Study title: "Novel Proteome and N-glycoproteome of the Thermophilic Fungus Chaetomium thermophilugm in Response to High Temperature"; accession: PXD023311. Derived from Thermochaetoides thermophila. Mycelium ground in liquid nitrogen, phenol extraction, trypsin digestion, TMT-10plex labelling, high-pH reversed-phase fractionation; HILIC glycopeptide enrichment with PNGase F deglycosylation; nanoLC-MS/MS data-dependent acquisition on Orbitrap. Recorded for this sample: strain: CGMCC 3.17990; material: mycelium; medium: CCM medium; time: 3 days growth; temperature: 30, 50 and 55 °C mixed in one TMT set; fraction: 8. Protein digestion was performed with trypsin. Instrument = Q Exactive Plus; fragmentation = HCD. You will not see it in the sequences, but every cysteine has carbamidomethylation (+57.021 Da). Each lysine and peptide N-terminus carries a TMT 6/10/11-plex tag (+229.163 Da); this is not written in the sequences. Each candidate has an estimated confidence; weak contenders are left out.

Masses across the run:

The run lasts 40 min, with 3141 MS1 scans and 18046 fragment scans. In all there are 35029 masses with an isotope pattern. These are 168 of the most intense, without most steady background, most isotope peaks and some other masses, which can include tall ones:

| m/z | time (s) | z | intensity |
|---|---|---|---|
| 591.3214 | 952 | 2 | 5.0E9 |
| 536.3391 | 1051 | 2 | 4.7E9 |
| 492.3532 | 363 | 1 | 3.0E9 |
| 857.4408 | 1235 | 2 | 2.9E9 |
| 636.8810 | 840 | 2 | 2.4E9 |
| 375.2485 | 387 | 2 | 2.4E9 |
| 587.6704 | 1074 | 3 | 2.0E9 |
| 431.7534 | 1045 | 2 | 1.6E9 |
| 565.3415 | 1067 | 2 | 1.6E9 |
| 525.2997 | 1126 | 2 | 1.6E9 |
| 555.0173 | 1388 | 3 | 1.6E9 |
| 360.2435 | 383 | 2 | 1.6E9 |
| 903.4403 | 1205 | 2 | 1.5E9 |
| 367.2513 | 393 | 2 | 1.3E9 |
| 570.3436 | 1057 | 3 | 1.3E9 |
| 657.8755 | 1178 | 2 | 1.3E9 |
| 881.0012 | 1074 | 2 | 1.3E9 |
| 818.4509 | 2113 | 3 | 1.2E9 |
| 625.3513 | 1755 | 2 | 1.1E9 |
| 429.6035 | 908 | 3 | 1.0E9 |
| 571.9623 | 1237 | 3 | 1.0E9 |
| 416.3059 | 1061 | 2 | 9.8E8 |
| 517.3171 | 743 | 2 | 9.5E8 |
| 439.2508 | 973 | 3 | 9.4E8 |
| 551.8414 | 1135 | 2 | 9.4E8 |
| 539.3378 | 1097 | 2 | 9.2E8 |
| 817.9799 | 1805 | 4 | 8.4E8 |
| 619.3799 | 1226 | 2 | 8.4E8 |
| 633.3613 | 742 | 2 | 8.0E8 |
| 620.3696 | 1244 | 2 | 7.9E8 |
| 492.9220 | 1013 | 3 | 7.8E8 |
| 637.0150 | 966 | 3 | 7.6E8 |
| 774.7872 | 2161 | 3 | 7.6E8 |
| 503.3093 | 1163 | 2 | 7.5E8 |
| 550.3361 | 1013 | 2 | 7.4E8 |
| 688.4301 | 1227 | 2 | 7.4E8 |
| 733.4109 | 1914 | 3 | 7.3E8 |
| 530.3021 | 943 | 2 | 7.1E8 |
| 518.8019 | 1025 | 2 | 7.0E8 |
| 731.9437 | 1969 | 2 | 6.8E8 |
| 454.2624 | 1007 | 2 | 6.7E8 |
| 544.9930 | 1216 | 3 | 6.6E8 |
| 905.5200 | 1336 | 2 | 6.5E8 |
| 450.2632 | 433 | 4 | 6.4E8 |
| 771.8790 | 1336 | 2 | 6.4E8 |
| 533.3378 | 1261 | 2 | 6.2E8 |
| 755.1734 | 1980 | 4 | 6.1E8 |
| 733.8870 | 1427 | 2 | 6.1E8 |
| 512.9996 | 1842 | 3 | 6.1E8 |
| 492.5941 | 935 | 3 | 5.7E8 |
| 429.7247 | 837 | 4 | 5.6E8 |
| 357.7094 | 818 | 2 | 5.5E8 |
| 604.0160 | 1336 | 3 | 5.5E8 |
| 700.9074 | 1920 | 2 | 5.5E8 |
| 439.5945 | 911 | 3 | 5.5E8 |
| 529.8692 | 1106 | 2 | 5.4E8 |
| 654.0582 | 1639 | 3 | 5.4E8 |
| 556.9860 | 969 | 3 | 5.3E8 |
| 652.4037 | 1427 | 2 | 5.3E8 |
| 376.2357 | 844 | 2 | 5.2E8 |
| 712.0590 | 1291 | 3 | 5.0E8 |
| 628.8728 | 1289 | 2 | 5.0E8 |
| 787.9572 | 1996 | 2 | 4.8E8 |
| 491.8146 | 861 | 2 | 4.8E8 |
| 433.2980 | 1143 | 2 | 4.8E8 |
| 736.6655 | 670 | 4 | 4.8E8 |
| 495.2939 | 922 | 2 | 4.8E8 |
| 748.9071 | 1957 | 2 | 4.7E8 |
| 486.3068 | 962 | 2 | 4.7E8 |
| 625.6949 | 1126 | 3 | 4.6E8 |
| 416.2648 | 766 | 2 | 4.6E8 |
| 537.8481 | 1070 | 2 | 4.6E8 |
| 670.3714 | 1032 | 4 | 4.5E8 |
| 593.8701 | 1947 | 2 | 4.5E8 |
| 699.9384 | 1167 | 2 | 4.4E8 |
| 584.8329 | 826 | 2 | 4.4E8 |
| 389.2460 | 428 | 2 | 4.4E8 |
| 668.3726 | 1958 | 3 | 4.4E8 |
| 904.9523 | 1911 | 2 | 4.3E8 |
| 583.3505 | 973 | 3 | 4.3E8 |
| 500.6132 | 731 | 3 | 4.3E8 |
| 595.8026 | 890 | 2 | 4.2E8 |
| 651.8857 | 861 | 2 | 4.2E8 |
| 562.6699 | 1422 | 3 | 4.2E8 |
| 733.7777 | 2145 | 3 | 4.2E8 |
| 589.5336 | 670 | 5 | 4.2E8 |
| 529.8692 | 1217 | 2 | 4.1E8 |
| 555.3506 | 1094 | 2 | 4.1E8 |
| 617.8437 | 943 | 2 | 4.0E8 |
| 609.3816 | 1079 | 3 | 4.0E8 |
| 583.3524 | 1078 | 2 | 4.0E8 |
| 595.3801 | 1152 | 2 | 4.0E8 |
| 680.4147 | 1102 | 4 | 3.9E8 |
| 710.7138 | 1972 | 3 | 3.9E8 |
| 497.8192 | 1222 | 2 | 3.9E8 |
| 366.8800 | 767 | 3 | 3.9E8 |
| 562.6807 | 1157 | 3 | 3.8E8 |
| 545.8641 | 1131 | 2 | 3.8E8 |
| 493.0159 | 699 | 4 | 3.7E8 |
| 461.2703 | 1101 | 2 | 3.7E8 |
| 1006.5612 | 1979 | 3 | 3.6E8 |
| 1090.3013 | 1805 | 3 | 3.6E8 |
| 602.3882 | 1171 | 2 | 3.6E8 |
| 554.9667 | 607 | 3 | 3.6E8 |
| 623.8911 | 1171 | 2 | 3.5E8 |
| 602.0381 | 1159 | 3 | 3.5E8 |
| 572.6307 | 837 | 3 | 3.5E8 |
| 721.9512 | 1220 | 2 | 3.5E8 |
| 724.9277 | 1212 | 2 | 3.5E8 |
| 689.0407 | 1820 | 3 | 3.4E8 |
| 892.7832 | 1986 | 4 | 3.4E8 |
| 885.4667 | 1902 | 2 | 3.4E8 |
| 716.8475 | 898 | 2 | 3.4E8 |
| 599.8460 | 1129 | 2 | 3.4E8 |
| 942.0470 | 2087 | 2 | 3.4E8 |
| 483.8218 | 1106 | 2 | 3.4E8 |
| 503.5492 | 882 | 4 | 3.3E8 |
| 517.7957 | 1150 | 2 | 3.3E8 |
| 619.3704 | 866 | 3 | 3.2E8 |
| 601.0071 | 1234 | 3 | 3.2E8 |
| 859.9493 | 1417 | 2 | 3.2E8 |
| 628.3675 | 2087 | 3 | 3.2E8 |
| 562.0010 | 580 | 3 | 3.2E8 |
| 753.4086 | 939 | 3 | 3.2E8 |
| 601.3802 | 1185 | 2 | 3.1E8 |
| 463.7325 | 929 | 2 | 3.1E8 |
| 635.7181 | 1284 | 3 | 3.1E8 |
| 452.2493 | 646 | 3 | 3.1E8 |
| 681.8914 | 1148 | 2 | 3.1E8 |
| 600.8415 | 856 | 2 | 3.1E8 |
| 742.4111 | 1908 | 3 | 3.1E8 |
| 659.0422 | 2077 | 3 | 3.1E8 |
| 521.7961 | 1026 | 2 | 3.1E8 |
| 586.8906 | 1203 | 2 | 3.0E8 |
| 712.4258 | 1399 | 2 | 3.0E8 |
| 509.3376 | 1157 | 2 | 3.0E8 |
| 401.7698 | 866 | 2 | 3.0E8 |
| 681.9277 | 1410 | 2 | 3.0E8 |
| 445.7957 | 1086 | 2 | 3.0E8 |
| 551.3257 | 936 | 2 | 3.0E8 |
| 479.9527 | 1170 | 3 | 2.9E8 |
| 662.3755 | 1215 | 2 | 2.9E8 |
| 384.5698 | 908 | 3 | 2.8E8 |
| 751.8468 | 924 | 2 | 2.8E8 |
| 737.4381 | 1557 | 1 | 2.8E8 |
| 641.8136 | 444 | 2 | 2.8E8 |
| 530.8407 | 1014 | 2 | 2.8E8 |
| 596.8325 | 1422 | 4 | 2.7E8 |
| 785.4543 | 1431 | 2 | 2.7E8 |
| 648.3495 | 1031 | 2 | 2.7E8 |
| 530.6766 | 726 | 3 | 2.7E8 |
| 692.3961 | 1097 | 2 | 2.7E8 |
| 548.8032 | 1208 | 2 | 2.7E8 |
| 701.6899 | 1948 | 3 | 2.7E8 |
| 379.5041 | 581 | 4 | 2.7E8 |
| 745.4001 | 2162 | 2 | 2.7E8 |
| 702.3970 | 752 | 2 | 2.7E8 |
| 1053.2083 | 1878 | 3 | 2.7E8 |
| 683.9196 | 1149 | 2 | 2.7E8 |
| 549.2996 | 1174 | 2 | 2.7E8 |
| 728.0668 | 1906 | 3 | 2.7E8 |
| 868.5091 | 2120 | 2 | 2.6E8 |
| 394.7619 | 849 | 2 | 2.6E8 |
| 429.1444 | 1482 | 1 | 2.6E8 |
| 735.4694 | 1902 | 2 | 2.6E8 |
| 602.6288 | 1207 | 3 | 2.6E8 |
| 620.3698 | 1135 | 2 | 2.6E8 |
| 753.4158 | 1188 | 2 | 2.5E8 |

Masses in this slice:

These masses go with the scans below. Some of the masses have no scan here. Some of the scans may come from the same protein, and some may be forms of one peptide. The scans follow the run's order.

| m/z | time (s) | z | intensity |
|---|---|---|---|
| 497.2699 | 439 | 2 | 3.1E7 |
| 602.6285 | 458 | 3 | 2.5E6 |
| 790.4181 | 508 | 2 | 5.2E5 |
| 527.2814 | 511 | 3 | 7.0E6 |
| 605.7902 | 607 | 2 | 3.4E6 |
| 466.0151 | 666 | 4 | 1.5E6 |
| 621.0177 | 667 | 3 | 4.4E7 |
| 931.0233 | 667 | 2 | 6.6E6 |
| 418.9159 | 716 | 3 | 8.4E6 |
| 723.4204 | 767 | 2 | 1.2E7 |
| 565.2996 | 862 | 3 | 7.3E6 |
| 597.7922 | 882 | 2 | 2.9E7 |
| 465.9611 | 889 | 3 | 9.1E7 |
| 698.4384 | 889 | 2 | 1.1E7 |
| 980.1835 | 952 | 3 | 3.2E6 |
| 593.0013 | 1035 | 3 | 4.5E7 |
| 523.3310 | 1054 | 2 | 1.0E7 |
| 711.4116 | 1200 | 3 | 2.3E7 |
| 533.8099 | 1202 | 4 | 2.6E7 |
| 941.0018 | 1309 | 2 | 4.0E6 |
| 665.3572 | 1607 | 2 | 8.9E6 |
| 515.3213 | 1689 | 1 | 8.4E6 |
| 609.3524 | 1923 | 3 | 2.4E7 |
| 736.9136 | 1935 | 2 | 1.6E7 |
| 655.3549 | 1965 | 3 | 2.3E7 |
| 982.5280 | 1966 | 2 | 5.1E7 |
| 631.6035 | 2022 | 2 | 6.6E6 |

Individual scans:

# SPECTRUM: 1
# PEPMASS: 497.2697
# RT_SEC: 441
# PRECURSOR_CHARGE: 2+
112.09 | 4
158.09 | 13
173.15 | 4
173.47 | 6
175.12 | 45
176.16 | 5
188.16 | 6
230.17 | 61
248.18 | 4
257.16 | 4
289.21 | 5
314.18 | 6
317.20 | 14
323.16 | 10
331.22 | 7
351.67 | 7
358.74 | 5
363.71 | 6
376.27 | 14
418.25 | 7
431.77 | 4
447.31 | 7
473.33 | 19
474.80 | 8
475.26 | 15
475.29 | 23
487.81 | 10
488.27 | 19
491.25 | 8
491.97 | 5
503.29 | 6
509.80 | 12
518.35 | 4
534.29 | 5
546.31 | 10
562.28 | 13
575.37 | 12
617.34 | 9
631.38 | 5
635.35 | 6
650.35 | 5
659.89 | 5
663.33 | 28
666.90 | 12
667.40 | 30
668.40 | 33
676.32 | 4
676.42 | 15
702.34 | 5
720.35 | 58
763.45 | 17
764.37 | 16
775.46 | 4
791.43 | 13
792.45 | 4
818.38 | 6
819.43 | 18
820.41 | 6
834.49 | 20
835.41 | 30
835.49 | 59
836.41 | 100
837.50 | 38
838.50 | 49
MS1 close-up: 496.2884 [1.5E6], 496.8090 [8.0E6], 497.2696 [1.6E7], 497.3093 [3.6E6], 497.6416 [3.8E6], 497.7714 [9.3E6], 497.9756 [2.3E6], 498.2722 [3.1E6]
Fragment matches: 230.17 is cleaved tag | 720.35 is b5 | 175.12 is y1 | 663.33 is b4 | 488.27 is precursor-H2O(2+) | 819.43 is b6 | 791.43 is a6 | 562.28 is b3 | 158.09 is y1-NH3 | 491.25 is b2 | 331.22 is b1 | 503.29 is y5 | 314.18 is y3-NH3 | 702.34 is b5-H2O | 534.29 is a3 | 257.16 is y2-NH3 | 112.09 is R-NH3 immonium
Peptide call: TCATGVR
Certainty: 0.99
Source protein: Major facilitator superfamily (MFS) profile domain-containing protein (CTHT_0042430, G0SAI7, Chaetomium thermophilum)

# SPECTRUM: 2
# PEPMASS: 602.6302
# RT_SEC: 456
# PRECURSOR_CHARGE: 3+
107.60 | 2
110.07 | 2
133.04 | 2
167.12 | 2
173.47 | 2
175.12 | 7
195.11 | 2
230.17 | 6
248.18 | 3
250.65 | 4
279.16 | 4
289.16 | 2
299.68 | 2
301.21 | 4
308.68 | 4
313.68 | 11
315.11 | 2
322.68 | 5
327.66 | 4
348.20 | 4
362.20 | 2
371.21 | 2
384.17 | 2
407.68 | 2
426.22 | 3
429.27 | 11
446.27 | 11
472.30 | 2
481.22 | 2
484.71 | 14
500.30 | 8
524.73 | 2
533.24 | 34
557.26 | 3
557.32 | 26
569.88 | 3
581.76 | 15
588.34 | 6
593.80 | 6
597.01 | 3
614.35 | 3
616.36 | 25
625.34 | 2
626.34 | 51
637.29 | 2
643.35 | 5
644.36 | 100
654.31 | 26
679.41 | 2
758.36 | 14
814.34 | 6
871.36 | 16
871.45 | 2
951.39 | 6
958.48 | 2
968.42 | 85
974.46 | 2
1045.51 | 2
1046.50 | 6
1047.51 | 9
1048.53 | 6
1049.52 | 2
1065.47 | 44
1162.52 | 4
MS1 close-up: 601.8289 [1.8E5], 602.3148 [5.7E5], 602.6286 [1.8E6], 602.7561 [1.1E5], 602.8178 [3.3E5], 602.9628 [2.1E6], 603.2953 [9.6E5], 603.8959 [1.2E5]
Fragment matches: 644.36 is b5 | 968.42 is y8 | 626.34 is b5-H2O | 1065.47 is y9 | 533.24 is y9(2+) | 654.31 is y5 | 557.32 is b4 | 616.36 is a5 | 871.36 is y7 | 581.76 is y10(2+) | 484.71 is y8(2+) | 429.27 is b2 | 500.30 is b3 | 175.12 is y1 | 951.39 is y8-NH3 | 230.17 is cleaved tag | 814.34 is y6 | 327.66 is y5(2+) | 301.21 is b1 | 1162.52 is y10 | 426.22 is y3 | 557.26 is y4 | 195.11 is int. PP | 637.29 is y5-NH3 | 289.16 is y2 | 407.68 is y6(2+) | 110.07 is H immonium | 315.11 is int. PGC | 167.12 is int. PP-CO | 524.73 is y9-NH3(2+) | 133.04 is C(cam) immonium | 472.30 is a3
Peptide call: AQAGSPPPGCPMHNR
Certainty: 0.99
Source protein: Holocytochrome c-type synthase (CTHT_0046440, G0S9M6, Chaetomium thermophilum)

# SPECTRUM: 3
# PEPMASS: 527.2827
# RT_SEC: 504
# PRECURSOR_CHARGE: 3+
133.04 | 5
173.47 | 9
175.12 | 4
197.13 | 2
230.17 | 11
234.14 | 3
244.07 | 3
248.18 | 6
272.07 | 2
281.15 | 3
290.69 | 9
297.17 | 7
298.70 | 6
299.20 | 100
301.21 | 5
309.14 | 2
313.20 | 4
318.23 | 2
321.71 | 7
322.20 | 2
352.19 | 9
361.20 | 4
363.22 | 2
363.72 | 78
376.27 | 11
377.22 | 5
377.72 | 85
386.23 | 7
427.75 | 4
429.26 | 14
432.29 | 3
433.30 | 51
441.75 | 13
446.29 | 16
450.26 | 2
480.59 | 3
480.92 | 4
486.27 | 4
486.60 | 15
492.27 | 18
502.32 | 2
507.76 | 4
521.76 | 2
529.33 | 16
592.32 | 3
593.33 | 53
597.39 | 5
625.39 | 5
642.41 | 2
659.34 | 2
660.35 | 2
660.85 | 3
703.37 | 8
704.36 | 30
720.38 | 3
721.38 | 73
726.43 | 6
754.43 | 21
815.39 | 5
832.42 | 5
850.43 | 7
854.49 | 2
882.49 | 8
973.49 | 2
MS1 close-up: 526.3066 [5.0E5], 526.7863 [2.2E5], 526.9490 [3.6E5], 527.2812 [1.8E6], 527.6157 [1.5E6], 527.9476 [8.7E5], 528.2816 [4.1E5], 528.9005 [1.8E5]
Fragment matches: 721.38 is b4 | 704.36 is b4-NH3 | 429.26 is b2 | 230.17 is cleaved tag | 703.37 is b10(2+) | 850.43 is b5 | 301.21 is b1 | 832.42 is b5-H2O | 175.12 is y1 | 592.32 is b3
Peptide call: AQYEEIAQRSR
Certainty: 0.85
Not ruled out: none of these - 0.15
Source protein: Keratin, type II cytoskeletal 6A (KRT6A, P02538, Homo sapiens) (or a close relative), a common contaminant

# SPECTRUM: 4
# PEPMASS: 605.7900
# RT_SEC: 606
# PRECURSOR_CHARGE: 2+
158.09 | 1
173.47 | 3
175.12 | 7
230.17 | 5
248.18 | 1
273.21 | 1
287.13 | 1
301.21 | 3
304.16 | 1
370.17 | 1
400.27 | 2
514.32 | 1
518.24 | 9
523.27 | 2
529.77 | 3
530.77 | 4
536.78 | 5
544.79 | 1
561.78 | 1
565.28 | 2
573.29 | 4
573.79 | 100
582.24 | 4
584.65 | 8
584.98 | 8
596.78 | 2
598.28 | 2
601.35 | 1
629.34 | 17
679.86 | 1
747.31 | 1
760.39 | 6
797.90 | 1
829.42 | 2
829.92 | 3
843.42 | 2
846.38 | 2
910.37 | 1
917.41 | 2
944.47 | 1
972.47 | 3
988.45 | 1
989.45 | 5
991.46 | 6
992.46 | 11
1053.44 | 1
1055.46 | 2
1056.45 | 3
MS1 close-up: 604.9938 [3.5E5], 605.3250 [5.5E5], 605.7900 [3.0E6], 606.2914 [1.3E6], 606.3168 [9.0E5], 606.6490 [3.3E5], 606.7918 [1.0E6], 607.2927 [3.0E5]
Fragment matches: 573.79 is precursor-CH4SO(2+) | 629.34 is b4 | 518.24 is y4-CH4SO | 175.12 is y1 | 760.39 is b5 | 230.17 is cleaved tag | 582.24 is y4 | 972.47 is b7-CH4SO | 301.21 is b1 | 846.38 is y7-CH4SO | 596.78 is precursor-H2O(2+) | 843.42 is b6-CH4SO | 400.27 is b2 | 601.35 is a4 | 273.21 is a1 | 304.16 is y2 | 910.37 is y7 | 514.32 is b3 | 287.13 is y2-NH3 | 747.31 is y6-CH4SO | 158.09 is y1-NH3
Peptide call: AVNDMM(+15.99)ER
Certainty: 0.95
Source protein: ATP-dependent Clp protease proteolytic subunit (CTHT_0068390, G0SH21, Chaetomium thermophilum)

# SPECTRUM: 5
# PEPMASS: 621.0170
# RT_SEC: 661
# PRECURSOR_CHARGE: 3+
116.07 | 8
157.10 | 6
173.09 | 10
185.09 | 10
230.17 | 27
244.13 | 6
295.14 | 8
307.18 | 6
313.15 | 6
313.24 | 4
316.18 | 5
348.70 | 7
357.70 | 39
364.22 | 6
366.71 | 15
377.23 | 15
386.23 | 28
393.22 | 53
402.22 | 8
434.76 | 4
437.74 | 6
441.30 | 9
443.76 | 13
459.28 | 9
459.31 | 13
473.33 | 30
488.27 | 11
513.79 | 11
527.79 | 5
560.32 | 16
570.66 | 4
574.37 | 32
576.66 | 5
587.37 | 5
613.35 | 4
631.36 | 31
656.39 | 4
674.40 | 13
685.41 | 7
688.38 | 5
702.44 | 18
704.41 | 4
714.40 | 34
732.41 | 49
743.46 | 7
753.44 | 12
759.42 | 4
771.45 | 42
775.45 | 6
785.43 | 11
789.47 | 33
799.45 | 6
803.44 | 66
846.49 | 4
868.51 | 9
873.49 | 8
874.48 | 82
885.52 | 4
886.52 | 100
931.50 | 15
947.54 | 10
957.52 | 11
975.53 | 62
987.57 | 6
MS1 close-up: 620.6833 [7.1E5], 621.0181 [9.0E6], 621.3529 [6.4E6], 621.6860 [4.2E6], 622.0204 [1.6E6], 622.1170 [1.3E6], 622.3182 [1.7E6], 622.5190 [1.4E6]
Fragment matches: 886.52 is y6 | 874.48 is b7 | 803.44 is b6 | 975.53 is b8 | 732.41 is b5 | 771.45 is y5-H2O | 714.40 is b5-H2O | 789.47 is y5 | 574.37 is y3 | 631.36 is b4 | 473.33 is y2 | 386.23 is y5-H2O(2+) | 230.17 is cleaved tag | 702.44 is y4 | 560.32 is b3 | 443.76 is y6(2+) | 674.40 is int. SQTK | 459.31 is int. TK | 785.43 is b6-H2O | 957.52 is b8-H2O | 185.09 is int. PS | 173.09 is int. TA | 947.54 is a8 | 868.51 is y6-H2O | 459.28 is b2 | 441.30 is int. TK-H2O | 295.14 is int. PSQ-H2O | 873.49 is b13(2+) | 116.07 is y1 | 685.41 is y4-NH3 | 313.15 is int. PSQ | 987.57 is y7 | 775.45 is a6 | 244.13 is int. ATA | 157.10 is int. PS-CO | 587.37 is int. QTK | 434.76 is y6-H2O(2+) | 846.49 is a7 | 704.41 is a5 | 613.35 is b4-H2O
Peptide call: TQTATAATPSQTKP
Certainty: 0.99
Source protein: ATP-dependent Clp protease proteolytic subunit (CTHT_0068390, G0SH21, Chaetomium thermophilum)

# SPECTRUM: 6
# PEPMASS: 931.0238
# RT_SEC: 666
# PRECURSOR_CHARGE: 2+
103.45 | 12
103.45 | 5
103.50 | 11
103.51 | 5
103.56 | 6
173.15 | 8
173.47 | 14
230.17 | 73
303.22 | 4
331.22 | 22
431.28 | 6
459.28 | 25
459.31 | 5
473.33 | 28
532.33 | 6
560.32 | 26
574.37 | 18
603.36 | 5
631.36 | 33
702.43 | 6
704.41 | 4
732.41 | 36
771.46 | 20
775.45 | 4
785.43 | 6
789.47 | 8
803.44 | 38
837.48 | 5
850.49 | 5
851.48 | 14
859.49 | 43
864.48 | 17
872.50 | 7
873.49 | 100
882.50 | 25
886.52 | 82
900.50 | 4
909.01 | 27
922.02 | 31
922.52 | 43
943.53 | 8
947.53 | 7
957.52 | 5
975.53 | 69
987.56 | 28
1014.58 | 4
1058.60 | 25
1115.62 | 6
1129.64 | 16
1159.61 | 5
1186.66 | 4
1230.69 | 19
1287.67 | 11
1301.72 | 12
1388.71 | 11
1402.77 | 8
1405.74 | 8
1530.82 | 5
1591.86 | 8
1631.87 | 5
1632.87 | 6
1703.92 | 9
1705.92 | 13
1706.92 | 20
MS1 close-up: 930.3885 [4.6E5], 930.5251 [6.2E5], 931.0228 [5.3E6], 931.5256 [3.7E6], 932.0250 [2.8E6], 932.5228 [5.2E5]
The same neutral mass as scan 5, in a different charge state and at about the same time. Shared peaks include scan 5's b8, b13(2+), y2, y3, y4, y5, y6 and y7.
Fragment matches: 873.49 is b13(2+) | 886.52 is y6 | 230.17 is cleaved tag | 975.53 is b8 | 922.52 is precursor-NH3(2+) | 803.44 is b6 | 732.41 is b5 | 631.36 is b4 | 922.02 is precursor-H2O(2+) | 473.33 is y2 | 987.56 is y7 | 560.32 is b3 | 459.28 is b2 | 1058.60 is y8 | 331.22 is b1 | 771.46 is y5-H2O | 1230.69 is y10 | 574.37 is y3 | 864.48 is b13-H2O(2+) | 1129.64 is y9 | 1301.72 is y11 | 1287.67 is b11 | 1388.71 is b12 | 1402.77 is y12 | 789.47 is y5 | 947.53 is a8 | 785.43 is b6-H2O | 532.33 is a3 | 431.28 is a2 | 702.43 is y4 | 603.36 is a4 | 459.31 is int. TK | 1530.82 is y13 | 957.52 is b8-H2O | 1159.61 is b10 | 775.45 is a6 | 704.41 is a5 | 303.22 is a1
Peptide call: TQTATAATPSQTKP
Certainty: 0.99
Source protein: ATP-dependent Clp protease proteolytic subunit (CTHT_0068390, G0SH21, Chaetomium thermophilum)

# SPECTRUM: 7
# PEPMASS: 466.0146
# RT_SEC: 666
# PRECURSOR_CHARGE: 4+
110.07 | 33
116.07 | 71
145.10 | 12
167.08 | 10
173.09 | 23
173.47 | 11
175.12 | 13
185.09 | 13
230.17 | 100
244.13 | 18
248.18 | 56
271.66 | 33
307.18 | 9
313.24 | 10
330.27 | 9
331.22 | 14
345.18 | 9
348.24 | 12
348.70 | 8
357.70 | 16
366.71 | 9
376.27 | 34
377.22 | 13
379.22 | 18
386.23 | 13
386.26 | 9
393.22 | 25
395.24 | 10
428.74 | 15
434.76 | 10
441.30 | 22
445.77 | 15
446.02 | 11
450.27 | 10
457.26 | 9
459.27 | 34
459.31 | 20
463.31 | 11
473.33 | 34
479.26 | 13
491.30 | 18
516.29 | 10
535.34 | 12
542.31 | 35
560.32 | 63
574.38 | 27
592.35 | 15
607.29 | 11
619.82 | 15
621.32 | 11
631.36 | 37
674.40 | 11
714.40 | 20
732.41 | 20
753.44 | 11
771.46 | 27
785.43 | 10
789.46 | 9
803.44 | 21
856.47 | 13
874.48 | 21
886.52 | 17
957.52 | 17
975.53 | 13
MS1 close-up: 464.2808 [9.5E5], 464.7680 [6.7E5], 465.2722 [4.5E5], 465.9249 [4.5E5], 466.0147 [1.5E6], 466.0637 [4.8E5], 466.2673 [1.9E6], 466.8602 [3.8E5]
Same neutral mass as scan 5, in a different charge state and at about the same time. Recurring here: scan 5's b6, b7, b8, y1, y2, y3, y5 and y6.
Fragment matches: 230.17 is cleaved tag | 116.07 is y1 | 560.32 is b3 | 631.36 is b4 | 542.31 is b3-H2O | 459.27 is b2 | 473.33 is y2 | 771.46 is y5-H2O | 574.38 is y3 | 173.09 is int. TA | 441.30 is int. TK-H2O | 874.48 is b7 | 803.44 is b6 | 714.40 is b5-H2O | 732.41 is b5 | 459.31 is int. TK | 244.13 is int. ATA | 957.52 is b8-H2O | 886.52 is y6 | 331.22 is b1 | 185.09 is int. PS | 975.53 is b8 | 386.23 is y5-H2O(2+) | 856.47 is b7-H2O | 145.10 is int. TA-CO | 674.40 is int. SQTK | 167.08 is int. PS-H2O | 785.43 is b6-H2O | 434.76 is y6-H2O(2+) | 345.18 is int. TATA | 789.46 is y5
Peptide call: TQTATAATPSQTKP
Certainty: 0.99
Source protein: ATP-dependent Clp protease proteolytic subunit (CTHT_0068390, G0SH21, Chaetomium thermophilum)

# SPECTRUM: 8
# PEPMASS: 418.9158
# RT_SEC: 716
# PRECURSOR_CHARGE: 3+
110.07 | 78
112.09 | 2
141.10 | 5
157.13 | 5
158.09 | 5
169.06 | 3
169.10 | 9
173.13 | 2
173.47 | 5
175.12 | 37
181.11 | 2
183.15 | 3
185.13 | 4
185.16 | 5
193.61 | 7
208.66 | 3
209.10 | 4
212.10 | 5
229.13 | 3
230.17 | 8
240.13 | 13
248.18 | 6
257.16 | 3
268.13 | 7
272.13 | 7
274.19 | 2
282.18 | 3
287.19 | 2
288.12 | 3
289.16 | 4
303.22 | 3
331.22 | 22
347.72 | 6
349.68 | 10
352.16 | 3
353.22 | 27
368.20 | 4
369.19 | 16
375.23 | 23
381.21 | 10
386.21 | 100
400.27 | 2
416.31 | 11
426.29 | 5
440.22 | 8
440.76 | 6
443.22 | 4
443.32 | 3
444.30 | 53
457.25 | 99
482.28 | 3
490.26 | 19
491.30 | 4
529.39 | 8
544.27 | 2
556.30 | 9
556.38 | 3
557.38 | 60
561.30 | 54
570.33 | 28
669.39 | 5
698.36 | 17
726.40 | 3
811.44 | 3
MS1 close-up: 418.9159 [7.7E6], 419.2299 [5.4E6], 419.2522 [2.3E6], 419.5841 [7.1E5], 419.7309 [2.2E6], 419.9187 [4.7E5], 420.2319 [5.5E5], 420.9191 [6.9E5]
Fragment matches: 110.07 is H immonium | 557.38 is b3 | 561.30 is y5 | 444.30 is b2 | 175.12 is y1 | 375.23 is y3 | 331.22 is b1 | 490.26 is y4 | 698.36 is y6 | 416.31 is a2 | 349.68 is y6(2+) | 230.17 is cleaved tag | 529.39 is a3 | 347.72 is b4(2+) | 440.76 is b6(2+) | 158.09 is y1-NH3 | 426.29 is b2-H2O | 209.10 is int. HA | 288.12 is int. ADT | 811.44 is y7 | 257.16 is y2-NH3 | 482.28 is b7-H2O(2+) | 303.22 is a1 | 181.11 is int. HA-CO | 112.09 is R-NH3 immonium | 274.19 is y2 | 544.27 is y5-NH3
Peptide call: TILHADTVR
Certainty: 0.99
Source protein: Synaptobrevin (CTHT_0070880, G0SFH8, Chaetomium thermophilum)

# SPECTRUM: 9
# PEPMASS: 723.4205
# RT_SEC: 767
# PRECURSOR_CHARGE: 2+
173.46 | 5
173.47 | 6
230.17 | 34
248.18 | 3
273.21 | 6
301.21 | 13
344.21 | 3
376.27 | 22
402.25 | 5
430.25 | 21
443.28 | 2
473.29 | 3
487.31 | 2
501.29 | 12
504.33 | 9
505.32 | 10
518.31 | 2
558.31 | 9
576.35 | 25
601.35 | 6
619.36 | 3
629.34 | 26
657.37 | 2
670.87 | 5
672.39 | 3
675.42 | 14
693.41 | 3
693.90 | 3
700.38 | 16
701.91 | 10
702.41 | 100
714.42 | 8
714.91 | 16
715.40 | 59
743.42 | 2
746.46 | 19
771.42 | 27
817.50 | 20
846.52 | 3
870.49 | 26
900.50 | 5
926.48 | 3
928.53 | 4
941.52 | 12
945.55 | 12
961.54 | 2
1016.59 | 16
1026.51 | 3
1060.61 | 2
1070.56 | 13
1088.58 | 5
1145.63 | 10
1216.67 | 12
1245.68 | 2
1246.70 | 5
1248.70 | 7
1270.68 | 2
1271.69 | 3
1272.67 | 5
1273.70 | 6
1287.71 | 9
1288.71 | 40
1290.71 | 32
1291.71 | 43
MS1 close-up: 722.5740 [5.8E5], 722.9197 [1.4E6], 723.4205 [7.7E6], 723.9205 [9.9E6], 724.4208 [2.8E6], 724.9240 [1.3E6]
Fragment matches: 230.17 is cleaved tag | 771.42 is b6 | 870.49 is b7 | 629.34 is b4 | 576.35 is y3 | 376.27 is y1 | 430.25 is b2 | 817.50 is y6 | 746.46 is y5 | 700.38 is b5 | 714.91 is precursor-NH3(2+) | 1016.59 is y8 | 675.42 is y4 | 1070.56 is b9 | 301.21 is b1 | 941.52 is b8 | 501.29 is b3 | 945.55 is y7 | 505.32 is y2 | 1145.63 is y9 | 714.42 is precursor-H2O(2+) | 273.21 is a1 | 601.35 is a4 | 402.25 is a2 | 928.53 is y7-NH3 | 672.39 is a5 | 743.42 is a6 | 487.31 is y2-H2O
Peptide call: AEAQAAVAEK
Certainty: 0.99
Source protein: Uncharacterized protein (CTHT_0014170, G0S1M8, Chaetomium thermophilum)

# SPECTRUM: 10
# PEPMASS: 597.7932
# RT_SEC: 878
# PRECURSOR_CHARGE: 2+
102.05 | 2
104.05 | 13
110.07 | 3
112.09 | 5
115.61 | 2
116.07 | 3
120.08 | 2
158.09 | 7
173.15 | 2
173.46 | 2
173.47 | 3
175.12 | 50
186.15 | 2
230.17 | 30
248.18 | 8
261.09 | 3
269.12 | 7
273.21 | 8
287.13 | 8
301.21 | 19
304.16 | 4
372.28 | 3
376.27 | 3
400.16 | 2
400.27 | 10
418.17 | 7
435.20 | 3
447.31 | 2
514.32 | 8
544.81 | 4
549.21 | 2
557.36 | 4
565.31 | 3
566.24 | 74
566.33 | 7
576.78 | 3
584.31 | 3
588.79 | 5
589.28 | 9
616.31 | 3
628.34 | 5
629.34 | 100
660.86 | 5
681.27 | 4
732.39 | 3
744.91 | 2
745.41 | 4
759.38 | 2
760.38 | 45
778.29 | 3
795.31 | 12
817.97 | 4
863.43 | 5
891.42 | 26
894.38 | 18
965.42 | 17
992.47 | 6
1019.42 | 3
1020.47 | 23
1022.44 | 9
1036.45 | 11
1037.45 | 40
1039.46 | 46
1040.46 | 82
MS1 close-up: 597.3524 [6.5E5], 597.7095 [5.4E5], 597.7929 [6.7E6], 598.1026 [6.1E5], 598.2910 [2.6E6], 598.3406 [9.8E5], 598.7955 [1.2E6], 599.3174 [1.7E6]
Compared with scan 4, the neutral mass is about 15.99 Da lighter. Recurring here: scan 4's b1, b2, b3, b4, b5, y1 and y2. Moved by the same mass: scan 4's y4 to 566.24, y7 to 894.38.
Fragment matches: 629.34 is b4 | 566.24 is y4 | 175.12 is y1 | 760.38 is b5 | 230.17 is cleaved tag | 891.42 is b6 | 1020.47 is b7 | 301.21 is b1 | 894.38 is y7 | 104.05 is M immonium | 795.31 is y6 | 400.27 is b2 | 589.28 is precursor-NH3(2+) | 287.13 is y2-NH3 | 273.21 is a1 | 514.32 is b3 | 158.09 is y1-NH3 | 418.17 is y3-NH3 | 992.47 is a7 | 588.79 is precursor-H2O(2+) | 863.43 is a6 | 112.09 is R-NH3 immonium | 304.16 is y2 | 681.27 is y5 | 372.28 is a2 | 732.39 is a5 | 778.29 is y6-NH3 | 261.09 is int. ME | 435.20 is y3 | 102.05 is E immonium | 549.21 is y4-NH3
Peptide call: AVNDMMER
Certainty: 0.99
Source protein: ATP-dependent Clp protease proteolytic subunit (CTHT_0068390, G0SH21, Chaetomium thermophilum)

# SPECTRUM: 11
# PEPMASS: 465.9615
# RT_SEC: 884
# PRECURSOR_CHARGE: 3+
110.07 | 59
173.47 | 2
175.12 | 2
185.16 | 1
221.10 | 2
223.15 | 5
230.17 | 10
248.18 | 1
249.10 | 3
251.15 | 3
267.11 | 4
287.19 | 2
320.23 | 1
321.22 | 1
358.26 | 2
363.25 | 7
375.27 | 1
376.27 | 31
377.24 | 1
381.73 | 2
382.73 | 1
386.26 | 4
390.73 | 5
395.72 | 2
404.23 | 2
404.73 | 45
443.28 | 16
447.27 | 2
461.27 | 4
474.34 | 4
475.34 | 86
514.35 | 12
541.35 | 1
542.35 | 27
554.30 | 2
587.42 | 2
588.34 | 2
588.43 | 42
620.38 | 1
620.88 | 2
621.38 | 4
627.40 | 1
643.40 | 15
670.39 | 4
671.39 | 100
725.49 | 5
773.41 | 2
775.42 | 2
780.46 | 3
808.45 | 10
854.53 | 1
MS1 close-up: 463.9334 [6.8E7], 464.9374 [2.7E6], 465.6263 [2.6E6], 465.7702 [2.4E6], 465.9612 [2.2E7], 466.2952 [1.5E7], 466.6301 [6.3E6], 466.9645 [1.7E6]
Fragment matches: 671.39 is b5 | 475.34 is y2 | 110.07 is H immonium | 404.73 is b6(2+) | 588.43 is y3 | 376.27 is y1 | 542.35 is b4 | 443.28 is b3 | 643.40 is a5 | 514.35 is a4 | 808.45 is b6 | 230.17 is cleaved tag | 363.25 is y4(2+) | 725.49 is y4 | 223.15 is int. HI-CO | 267.11 is int. EH | 386.26 is b2 | 461.27 is b7(2+) | 251.15 is int. HI | 780.46 is a6 | 249.10 is int. EH-H2O | 395.72 is b6-H2O(2+) | 358.26 is a2 | 287.19 is b1 | 854.53 is y5
Peptide call: GVGVEHIVK
Certainty: 0.99
Source protein: Urease accessory protein ureG-like protein (CTHT_0002190, G0RZ97, Chaetomium thermophilum)

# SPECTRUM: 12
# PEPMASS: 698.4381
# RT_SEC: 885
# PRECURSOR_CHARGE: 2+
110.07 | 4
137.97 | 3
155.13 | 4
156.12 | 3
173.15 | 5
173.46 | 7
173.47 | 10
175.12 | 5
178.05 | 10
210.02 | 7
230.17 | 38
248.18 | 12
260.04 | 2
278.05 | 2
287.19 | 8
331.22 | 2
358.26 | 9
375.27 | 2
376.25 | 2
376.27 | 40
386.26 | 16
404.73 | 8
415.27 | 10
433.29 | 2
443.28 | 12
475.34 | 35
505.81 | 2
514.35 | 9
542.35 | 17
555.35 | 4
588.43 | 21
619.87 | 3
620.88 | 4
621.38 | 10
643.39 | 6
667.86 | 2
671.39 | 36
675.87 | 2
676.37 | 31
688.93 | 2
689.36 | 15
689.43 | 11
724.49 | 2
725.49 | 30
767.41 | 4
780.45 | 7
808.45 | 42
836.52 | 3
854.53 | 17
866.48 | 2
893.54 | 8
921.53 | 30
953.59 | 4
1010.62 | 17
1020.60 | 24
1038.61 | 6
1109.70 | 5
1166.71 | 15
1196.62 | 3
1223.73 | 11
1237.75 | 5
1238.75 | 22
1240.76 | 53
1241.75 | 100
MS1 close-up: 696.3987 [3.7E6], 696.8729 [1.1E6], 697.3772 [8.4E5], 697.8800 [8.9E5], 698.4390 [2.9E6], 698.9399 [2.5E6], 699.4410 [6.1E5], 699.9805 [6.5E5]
Same neutral mass as scan 11, in a different charge state and at about the same time. Shared peaks include that scan's b5, b6, b6(2+), y1, y2, y3, y4 and y5.
Fragment matches: 808.45 is b6 | 376.27 is y1 | 230.17 is cleaved tag | 671.39 is b5 | 475.34 is y2 | 921.53 is b7 | 725.49 is y4 | 1020.60 is b8 | 588.43 is y3 | 1010.62 is y7 | 854.53 is y5 | 542.35 is b4 | 386.26 is b2 | 443.28 is b3 | 689.43 is precursor-H2O(2+) | 514.35 is a4 | 358.26 is a2 | 287.19 is b1 | 893.54 is a7 | 404.73 is b6(2+) | 780.45 is a6 | 643.39 is a5 | 110.07 is H immonium | 953.59 is y6 | 555.35 is y8(2+) | 836.52 is y5-H2O | 505.81 is y7(2+)
Peptide call: GVGVEHIVK
Certainty: 0.99
Source protein: Urease accessory protein ureG-like protein (CTHT_0002190, G0RZ97, Chaetomium thermophilum)

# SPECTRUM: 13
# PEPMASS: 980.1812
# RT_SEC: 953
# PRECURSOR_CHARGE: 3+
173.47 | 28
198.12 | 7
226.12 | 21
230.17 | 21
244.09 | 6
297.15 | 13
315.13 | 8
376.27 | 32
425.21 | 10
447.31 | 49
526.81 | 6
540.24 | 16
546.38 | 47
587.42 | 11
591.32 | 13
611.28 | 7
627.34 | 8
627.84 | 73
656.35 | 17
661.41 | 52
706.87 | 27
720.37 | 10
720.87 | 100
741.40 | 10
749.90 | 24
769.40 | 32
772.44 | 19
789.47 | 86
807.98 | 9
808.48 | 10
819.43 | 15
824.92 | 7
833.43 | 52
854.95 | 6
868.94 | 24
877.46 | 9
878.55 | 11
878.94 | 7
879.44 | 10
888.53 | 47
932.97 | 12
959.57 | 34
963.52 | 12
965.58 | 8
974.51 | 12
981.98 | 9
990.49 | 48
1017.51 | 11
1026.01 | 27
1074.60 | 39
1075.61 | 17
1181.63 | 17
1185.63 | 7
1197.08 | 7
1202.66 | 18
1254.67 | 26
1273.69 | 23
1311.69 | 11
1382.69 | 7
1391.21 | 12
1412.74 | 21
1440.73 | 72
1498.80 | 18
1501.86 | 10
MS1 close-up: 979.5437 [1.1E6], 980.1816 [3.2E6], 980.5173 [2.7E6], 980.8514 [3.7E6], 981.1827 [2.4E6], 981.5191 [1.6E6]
Fragment matches: 720.87 is b9(2+) | 789.47 is y5 | 627.84 is b7(2+) | 1440.73 is b9 | 833.43 is b11(2+) | 661.41 is y4 | 447.31 is y2 | 990.49 is b14(2+) | 888.53 is y6 | 546.38 is y3 | 1074.60 is y8 | 959.57 is y7 | 769.40 is b10(2+) | 376.27 is y1 | 1026.01 is b15(2+) | 1254.67 is b7 | 749.90 is y12(2+) | 868.94 is b12(2+) | 1273.69 is y10 | 226.12 is int. PQ | 230.17 is cleaved tag | 1412.74 is a9 | 772.44 is y5-NH3 | 1202.66 is y9 | 1498.80 is y12 | 656.35 is b8(2+) | 540.24 is int. PQAQD | 297.15 is int. PQA | 932.97 is b13(2+) | 974.51 is precursor-NH3(3+) | 1311.69 is b8 | 878.55 is b3 | 587.42 is b1 | 425.21 is int. PQAQ | 741.40 is y12-NH3(2+) | 981.98 is b14-NH3(2+) | 315.13 is int. AQD | 965.58 is b4 | 1185.63 is y9-NH3 | 198.12 is int. PQ-CO | 1197.08 is b18(2+) | 824.92 is b11-NH3(2+) | 611.28 is int. PQAQDA | 526.81 is b5(2+) | 244.09 is int. QD
Peptide call: KYQSSSDGEPQAQDAVQDVAK
Certainty: 0.99
Source protein: Major facilitator superfamily (MFS) profile domain-containing protein (CTHT_0042430, G0SAI7, Chaetomium thermophilum)

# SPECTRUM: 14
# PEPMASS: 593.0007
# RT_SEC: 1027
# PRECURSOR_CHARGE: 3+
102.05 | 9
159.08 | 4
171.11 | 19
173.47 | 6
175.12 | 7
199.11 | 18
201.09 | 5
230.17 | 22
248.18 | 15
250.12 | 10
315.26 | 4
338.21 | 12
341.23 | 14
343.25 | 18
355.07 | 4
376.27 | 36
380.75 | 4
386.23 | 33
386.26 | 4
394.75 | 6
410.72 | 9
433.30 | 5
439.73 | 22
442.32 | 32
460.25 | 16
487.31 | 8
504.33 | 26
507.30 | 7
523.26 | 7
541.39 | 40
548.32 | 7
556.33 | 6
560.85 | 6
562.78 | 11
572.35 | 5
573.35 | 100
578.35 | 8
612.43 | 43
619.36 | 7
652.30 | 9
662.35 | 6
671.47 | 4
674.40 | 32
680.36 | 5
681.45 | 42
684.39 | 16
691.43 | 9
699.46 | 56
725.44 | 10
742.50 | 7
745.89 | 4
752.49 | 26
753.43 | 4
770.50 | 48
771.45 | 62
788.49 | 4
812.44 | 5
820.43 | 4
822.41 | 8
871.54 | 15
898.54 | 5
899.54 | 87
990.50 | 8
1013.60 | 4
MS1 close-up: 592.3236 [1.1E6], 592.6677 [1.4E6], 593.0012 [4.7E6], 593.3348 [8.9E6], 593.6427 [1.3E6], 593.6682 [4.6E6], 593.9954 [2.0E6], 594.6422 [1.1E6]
Fragment matches: no assignments
Peptide call: unassigned

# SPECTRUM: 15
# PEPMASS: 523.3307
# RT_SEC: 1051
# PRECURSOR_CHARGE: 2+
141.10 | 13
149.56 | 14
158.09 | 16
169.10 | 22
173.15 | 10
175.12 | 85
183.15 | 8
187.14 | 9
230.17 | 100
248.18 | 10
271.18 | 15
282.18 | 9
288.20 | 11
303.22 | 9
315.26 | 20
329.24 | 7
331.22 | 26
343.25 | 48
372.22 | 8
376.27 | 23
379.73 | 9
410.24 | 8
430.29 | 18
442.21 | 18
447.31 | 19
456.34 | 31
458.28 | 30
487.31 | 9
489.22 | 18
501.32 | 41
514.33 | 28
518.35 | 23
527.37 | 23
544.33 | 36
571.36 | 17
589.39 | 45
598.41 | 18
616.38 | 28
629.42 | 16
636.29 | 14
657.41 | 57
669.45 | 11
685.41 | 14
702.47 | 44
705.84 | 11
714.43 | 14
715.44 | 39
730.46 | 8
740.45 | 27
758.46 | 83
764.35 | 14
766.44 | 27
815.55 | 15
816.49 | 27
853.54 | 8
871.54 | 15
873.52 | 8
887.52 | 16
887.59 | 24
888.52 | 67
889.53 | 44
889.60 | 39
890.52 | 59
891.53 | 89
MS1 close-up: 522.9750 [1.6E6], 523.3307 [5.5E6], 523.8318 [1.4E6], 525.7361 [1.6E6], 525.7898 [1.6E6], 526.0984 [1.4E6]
Fragment matches: 230.17 is cleaved tag | 175.12 is y1 | 758.46 is b6 | 657.41 is b5 | 715.44 is y7 | 544.33 is b4 | 616.38 is y6 | 514.33 is precursor-H2O(2+) | 740.45 is b6-H2O | 331.22 is b1 | 430.29 is b2 | 158.09 is y1-NH3 | 629.42 is a5 | 871.54 is b7 | 271.18 is y2-NH3 | 288.20 is y2 | 303.22 is a1 | 487.31 is b3 | 730.46 is a6 | 853.54 is b7-H2O | 372.22 is y3-NH3
Peptide call: TVGGLTIR
Certainty: 0.99
Source protein: Phosphoribosylformylglycinamidine synthase (CTHT_0031290, G0S4K1, Chaetomium thermophilum)

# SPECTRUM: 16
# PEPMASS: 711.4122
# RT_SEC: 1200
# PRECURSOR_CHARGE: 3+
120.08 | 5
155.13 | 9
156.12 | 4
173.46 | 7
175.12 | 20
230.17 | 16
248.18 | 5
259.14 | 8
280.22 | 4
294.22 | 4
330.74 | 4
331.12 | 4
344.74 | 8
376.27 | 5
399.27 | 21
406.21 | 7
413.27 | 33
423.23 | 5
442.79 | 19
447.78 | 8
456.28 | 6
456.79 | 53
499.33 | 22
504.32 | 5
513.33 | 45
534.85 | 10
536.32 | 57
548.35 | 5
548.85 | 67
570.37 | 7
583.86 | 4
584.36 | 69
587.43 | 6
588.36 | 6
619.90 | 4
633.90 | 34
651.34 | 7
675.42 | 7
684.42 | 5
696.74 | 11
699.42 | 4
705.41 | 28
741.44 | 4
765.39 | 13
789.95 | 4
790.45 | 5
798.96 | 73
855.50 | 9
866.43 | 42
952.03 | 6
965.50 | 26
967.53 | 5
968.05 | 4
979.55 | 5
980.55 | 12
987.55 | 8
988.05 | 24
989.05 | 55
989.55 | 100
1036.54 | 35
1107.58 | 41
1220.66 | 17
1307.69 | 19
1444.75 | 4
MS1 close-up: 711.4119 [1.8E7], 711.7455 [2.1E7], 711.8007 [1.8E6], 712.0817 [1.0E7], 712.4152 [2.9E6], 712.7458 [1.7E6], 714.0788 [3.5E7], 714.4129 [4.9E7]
Fragment matches: 798.96 is b11(2+) | 584.36 is b7(2+) | 548.85 is b6(2+) | 536.32 is y4 | 456.79 is b4(2+) | 513.33 is b5(2+) | 866.43 is y7 | 1107.58 is y10 | 1036.54 is y9 | 633.90 is b8(2+) | 413.27 is b3(2+) | 705.41 is precursor-H2O(3+) | 965.50 is y8 | 175.12 is y1 | 1307.69 is y12 | 1220.66 is y11 | 230.17 is cleaved tag | 765.39 is y6 | 855.50 is b12(2+) | 344.74 is b2(2+) | 447.78 is b4-H2O(2+) | 259.14 is y2-NH3 | 675.42 is b9-H2O(2+) | 651.34 is y5 | 406.21 is y3-NH3 | 587.43 is b1 | 979.55 is b14(2+) | 790.45 is b11-NH3(2+) | 120.08 is F immonium | 504.32 is b5-H2O(2+) | 684.42 is b9(2+) | 423.23 is y3 | 789.95 is b11-H2O(2+) | 1444.75 is y13 | 741.44 is b10(2+) | 331.12 is int. TND | 294.22 is b1(2+)
Peptide call: KTHSLAAVTNDIFTR
Certainty: 0.99
Source protein: Urease accessory protein ureG-like protein (CTHT_0002190, G0RZ97, Chaetomium thermophilum)

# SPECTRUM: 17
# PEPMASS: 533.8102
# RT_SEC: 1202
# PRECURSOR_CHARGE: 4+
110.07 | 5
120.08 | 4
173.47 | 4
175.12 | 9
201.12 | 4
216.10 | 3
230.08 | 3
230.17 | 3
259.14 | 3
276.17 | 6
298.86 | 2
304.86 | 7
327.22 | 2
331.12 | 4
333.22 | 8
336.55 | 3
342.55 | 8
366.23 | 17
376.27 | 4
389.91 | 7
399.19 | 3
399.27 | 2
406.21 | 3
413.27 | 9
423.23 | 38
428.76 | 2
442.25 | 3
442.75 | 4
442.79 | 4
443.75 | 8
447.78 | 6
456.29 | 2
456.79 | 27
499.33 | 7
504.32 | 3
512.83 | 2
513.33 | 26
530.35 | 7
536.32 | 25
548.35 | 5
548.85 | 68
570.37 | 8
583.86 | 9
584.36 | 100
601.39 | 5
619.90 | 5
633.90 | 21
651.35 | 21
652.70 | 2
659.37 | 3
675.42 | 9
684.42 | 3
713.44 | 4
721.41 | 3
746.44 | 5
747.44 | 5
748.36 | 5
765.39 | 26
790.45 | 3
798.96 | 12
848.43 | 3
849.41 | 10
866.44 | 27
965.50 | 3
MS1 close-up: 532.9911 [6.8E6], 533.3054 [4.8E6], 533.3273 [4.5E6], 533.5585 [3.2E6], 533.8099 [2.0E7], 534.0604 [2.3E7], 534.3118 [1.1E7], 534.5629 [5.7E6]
Same neutral mass as scan 16, at another charge and at about the same time. Recurring here: that scan's b11(2+), y1, y3, y4, y5, y6, y7 and y8.
Fragment matches: 584.36 is b7(2+) | 548.85 is b6(2+) | 423.23 is y3 | 866.44 is y7 | 456.79 is b4(2+) | 513.33 is b5(2+) | 765.39 is y6 | 536.32 is y4 | 651.35 is y5 | 633.90 is b8(2+) | 366.23 is b6(3+) | 798.96 is b11(2+) | 849.41 is y7-NH3 | 175.12 is y1 | 675.42 is b9-H2O(2+) | 413.27 is b3(2+) | 342.55 is b5(3+) | 304.86 is b4(3+) | 389.91 is b7(3+) | 276.17 is y2 | 447.78 is b4-H2O(2+) | 110.07 is H immonium | 748.36 is y6-NH3 | 331.12 is int. TND | 120.08 is F immonium | 201.12 is int. SL | 684.42 is b9(2+) | 790.45 is b11-NH3(2+) | 406.21 is y3-NH3 | 259.14 is y2-NH3 | 230.17 is cleaved tag | 965.50 is y8 | 216.10 is int. TN | 230.08 is int. ND | 848.43 is y7-H2O | 504.32 is b5-H2O(2+)
Peptide call: KTHSLAAVTNDIFTR
Certainty: 0.99
Source protein: Urease accessory protein ureG-like protein (CTHT_0002190, G0RZ97, Chaetomium thermophilum)

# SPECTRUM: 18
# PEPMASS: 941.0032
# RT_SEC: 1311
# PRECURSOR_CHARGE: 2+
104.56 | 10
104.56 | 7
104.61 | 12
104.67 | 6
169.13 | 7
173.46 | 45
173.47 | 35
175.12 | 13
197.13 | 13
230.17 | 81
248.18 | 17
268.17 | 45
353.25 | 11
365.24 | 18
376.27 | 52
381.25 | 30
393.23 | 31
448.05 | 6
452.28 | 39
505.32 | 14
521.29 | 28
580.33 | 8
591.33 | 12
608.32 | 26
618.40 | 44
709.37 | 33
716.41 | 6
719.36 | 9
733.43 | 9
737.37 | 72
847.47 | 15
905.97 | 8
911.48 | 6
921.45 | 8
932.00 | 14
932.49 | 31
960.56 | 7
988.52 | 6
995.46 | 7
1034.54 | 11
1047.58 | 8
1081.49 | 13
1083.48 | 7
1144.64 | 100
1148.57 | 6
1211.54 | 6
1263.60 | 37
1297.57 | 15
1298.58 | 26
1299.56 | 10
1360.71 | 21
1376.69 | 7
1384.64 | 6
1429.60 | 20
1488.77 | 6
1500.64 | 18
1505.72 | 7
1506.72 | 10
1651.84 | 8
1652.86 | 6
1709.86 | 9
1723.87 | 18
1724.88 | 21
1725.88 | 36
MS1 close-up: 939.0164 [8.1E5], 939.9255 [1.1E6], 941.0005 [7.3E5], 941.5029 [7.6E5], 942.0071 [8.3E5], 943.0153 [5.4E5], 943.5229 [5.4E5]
Fragment matches: 1144.64 is y8 | 230.17 is cleaved tag | 737.37 is b4 | 376.27 is y1 | 618.40 is y3 | 1263.60 is b9 | 709.37 is a4 | 932.49 is precursor-NH3(2+) | 393.23 is b1 | 521.29 is b2 | 608.32 is b3 | 1360.71 is y10 | 365.24 is a1 | 847.47 is y5 | 932.00 is precursor-H2O(2+) | 505.32 is y2 | 1034.54 is b7 | 1506.72 is b11+i | 733.43 is y4 | 719.36 is b4-H2O | 1047.58 is y7 | 580.33 is a3 | 921.45 is b6 | 1376.69 is b10 | 1505.72 is b11 | 960.56 is y6 | 1148.57 is b8 | 1488.77 is y11 | 716.41 is y4-NH3
Peptide call: YQSEPSLNDLEK
Certainty: 0.99
Source protein: Uncharacterized protein (CTHT_0038930, G0S3U6, Chaetomium thermophilum)

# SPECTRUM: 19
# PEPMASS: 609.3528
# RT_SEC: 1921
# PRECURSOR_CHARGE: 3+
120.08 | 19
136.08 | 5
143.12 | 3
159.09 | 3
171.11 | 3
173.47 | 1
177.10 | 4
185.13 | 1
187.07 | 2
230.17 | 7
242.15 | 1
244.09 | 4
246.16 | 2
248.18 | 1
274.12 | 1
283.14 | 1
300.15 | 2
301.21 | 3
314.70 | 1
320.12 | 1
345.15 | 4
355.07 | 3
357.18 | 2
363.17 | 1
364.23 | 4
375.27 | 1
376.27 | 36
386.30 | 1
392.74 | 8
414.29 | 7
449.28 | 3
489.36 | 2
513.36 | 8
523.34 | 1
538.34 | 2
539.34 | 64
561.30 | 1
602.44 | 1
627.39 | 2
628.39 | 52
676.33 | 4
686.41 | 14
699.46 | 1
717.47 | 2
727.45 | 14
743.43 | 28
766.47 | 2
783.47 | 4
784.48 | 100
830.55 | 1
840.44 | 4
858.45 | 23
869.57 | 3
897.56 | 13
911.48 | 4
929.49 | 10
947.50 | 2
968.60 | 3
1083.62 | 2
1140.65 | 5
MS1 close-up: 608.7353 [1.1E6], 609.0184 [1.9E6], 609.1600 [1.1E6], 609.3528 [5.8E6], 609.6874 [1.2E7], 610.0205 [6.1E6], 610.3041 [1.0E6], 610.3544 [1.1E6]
Fragment matches: 784.48 is b6 | 539.34 is y2 | 628.39 is b4 | 376.27 is y1 | 743.43 is y4 | 858.45 is y5 | 120.08 is F immonium | 727.45 is b5 | 686.41 is y3 | 897.56 is b7 | 929.49 is y6 | 513.36 is b3 | 230.17 is cleaved tag | 414.29 is b2 | 1140.65 is b10 | 136.08 is Y immonium | 244.09 is int. ADG | 840.44 is y5-H2O | 911.48 is y6-H2O | 301.21 is b1 | 869.57 is a7 | 171.11 is int. GL | 143.12 is int. GL-CO | 968.60 is b8 | 1083.62 is b9 | 187.07 is int. AD | 766.47 is b6-H2O | 357.18 is int. GLAD | 300.15 is int. LAD | 699.46 is a5 | 185.13 is int. LA | 242.15 is int. GLA | 320.12 is int. DGF | 386.30 is a2
Peptide call: ALVDVGLADGFYK
Certainty: 0.99
Source protein: S-formylglutathione hydrolase (CTHT_0070110, G0SHI2, Chaetomium thermophilum)

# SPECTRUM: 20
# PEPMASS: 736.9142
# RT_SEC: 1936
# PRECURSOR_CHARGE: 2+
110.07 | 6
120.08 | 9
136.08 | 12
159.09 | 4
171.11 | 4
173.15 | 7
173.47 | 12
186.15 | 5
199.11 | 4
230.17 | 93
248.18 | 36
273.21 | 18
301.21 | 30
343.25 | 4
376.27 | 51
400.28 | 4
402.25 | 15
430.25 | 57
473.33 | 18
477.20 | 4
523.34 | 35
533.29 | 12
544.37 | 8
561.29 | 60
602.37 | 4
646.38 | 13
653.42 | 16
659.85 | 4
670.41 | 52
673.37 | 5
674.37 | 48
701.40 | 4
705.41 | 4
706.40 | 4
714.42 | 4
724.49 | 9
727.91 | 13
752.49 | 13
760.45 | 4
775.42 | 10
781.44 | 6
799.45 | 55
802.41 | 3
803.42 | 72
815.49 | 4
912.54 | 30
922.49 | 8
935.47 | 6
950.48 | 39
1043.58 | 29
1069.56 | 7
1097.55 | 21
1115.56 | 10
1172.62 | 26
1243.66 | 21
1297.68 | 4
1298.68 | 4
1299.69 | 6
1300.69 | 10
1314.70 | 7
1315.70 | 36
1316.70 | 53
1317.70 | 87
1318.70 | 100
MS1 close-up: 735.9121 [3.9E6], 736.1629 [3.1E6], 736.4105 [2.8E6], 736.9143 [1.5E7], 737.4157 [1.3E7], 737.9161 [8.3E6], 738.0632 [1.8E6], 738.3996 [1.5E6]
Fragment matches: 230.17 is cleaved tag | 803.42 is b5 | 561.29 is b3 | 430.25 is b2 | 799.45 is y4 | 670.41 is y3 | 376.27 is y1 | 674.37 is b4 | 950.48 is b6 | 523.34 is y2 | 912.54 is y5 | 301.21 is b1 | 1043.58 is y6 | 1172.62 is y7 | 1097.55 is b7 | 273.21 is a1 | 402.25 is a2 | 727.91 is precursor-H2O(2+) | 646.38 is a4 | 533.29 is a3 | 775.42 is a5 | 120.08 is F immonium | 922.49 is a6 | 1069.56 is a7 | 781.44 is y4-H2O
Peptide call: AEMIEFFK
Certainty: 0.99
Source protein: Ubiquitin carboxyl-terminal hydrolase-like protein (CTHT_0026420, G0S6J3, Chaetomium thermophilum)

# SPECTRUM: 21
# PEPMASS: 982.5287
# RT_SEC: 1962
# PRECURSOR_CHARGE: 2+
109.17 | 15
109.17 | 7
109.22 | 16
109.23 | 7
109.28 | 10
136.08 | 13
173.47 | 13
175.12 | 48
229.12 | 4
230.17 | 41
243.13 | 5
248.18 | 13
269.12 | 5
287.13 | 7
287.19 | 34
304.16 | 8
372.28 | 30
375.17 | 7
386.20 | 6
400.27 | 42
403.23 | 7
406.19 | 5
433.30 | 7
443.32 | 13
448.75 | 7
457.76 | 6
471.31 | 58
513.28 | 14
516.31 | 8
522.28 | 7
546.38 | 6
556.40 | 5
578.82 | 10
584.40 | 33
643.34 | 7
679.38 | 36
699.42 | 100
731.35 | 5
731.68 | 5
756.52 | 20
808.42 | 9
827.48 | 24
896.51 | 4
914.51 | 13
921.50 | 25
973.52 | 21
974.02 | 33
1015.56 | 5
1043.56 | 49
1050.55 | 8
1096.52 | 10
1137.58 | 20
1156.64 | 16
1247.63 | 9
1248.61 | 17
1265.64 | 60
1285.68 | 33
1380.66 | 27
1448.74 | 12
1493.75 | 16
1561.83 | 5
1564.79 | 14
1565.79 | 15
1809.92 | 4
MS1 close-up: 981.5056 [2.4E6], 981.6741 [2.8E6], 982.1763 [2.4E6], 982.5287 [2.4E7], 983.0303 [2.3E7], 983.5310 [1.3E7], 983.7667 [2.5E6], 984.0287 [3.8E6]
Fragment matches: 699.42 is b5 | 1265.64 is y10 | 471.31 is b3 | 1043.56 is b8 | 175.12 is y1 | 400.27 is b2 | 230.17 is cleaved tag | 679.38 is y5 | 287.19 is b1 | 584.40 is b4 | 1285.68 is b10 | 974.02 is precursor-NH3(2+) | 372.28 is a2 | 1380.66 is y11 | 921.50 is y7 | 827.48 is b6 | 973.52 is precursor-H2O(2+) | 1137.58 is y9 | 1248.61 is y10-NH3 | 1493.75 is y12 | 1156.64 is b9 | 1565.79 is y13+i | 1564.79 is y13 | 136.08 is Y immonium | 914.51 is b7 | 443.32 is a3 | 1448.74 is b11 | 808.42 is y6 | 1247.63 is y10-H2O | 516.31 is y4 | 1050.55 is y8 | 304.16 is y2 | 287.13 is y2-NH3 | 403.23 is y3 | 386.20 is y3-NH3 | 1561.83 is b12 | 243.13 is int. EI | 556.40 is a4 | 406.19 is int. IEY | 1015.56 is a8 | 229.12 is int. LD | 896.51 is b7-H2O
Peptide call: GLALDQSEIEYLVER
Certainty: 0.99
Source protein: Phosphoribosylformylglycinamidine synthase (CTHT_0031290, G0S4K1, Chaetomium thermophilum)

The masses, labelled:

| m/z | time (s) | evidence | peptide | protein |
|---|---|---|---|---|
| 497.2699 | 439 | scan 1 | TCATGVR | Major facilitator superfamily (MFS) profile domain-containing protein (G0SAI7) |
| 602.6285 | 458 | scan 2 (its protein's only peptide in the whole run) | AQAGSPPPGCPMHNR | Holocytochrome c-type synthase (G0S9M6) (rests on one peptide) |
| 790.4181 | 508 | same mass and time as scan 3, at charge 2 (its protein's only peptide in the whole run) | AQYEEIAQRSR | KRT6A of Homo sapiens (or a close relative), a contaminant (rests on one peptide) |
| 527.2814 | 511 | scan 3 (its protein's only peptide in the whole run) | AQYEEIAQRSR | KRT6A of Homo sapiens (or a close relative), a contaminant (rests on one peptide) |
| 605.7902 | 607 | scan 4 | AVNDMM(+15.99)ER | ATP-dependent Clp protease proteolytic subunit (G0SH21) |
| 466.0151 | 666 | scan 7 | TQTATAATPSQTKP | ATP-dependent Clp protease proteolytic subunit (G0SH21) |
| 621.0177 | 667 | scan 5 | TQTATAATPSQTKP | ATP-dependent Clp protease proteolytic subunit (G0SH21) |
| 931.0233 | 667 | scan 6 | TQTATAATPSQTKP | ATP-dependent Clp protease proteolytic subunit (G0SH21) |
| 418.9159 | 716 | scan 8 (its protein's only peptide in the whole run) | TILHADTVR | Synaptobrevin (G0SFH8) (rests on one peptide) |
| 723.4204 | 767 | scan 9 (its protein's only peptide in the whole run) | AEAQAAVAEK | Uncharacterized protein (G0S1M8) (rests on one peptide) |
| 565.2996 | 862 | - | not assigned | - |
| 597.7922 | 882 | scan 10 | AVNDMMER | ATP-dependent Clp protease proteolytic subunit (G0SH21) |
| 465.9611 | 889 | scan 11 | GVGVEHIVK | Urease accessory protein ureG-like protein (G0RZ97) |
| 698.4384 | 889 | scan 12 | GVGVEHIVK | Urease accessory protein ureG-like protein (G0RZ97) |
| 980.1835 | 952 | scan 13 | KYQSSSDGEPQAQDAVQDVAK | Major facilitator superfamily (MFS) profile domain-containing protein (G0SAI7) |
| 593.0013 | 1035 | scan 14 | not assigned | - |
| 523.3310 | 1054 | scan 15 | TVGGLTIR | Phosphoribosylformylglycinamidine synthase (G0S4K1) |
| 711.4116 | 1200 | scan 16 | KTHSLAAVTNDIFTR | Urease accessory protein ureG-like protein (G0RZ97) |
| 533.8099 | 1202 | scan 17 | KTHSLAAVTNDIFTR | Urease accessory protein ureG-like protein (G0RZ97) |
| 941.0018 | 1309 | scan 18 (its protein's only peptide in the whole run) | YQSEPSLNDLEK | Uncharacterized protein (G0S3U6) (rests on one peptide) |
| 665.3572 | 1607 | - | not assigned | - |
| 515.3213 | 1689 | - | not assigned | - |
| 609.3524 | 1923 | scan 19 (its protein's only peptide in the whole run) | ALVDVGLADGFYK | S-formylglutathione hydrolase (G0SHI2) (rests on one peptide) |
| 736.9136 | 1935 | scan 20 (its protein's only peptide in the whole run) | AEMIEFFK | Ubiquitin carboxyl-terminal hydrolase-like protein (G0S6J3) (rests on one peptide) |
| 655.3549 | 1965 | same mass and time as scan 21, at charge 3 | GLALDQSEIEYLVER | Phosphoribosylformylglycinamidine synthase (G0S4K1) |
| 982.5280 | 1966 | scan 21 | GLALDQSEIEYLVER | Phosphoribosylformylglycinamidine synthase (G0S4K1) |
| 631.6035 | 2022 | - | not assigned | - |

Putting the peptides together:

- Scans 1 and 13: 2 peptides of Major facilitator superfamily (MFS) profile domain-containing protein (CTHT_0042430, G0SAI7, Chaetomium thermophilum). These scans cover residues 7-27 and 403-409 of its 527 residues.
- Scans 4, 5, 6, 7 and 10: 2 peptides of ATP-dependent Clp protease proteolytic subunit (CTHT_0068390, G0SH21, Chaetomium thermophilum). These scans cover residues 110-117 and 146-159 of its 159 residues.
- Scans 11, 12, 16 and 17: 2 peptides of Urease accessory protein ureG-like protein (CTHT_0002190, G0RZ97, Chaetomium thermophilum). These scans cover residues 75-89 and 228-236 of its 269 residues.
- Scans 15 and 21: 2 peptides of Phosphoribosylformylglycinamidine synthase (CTHT_0031290, G0S4K1, Chaetomium thermophilum). These scans cover residues 185-199 and 687-694 of its 1355 residues.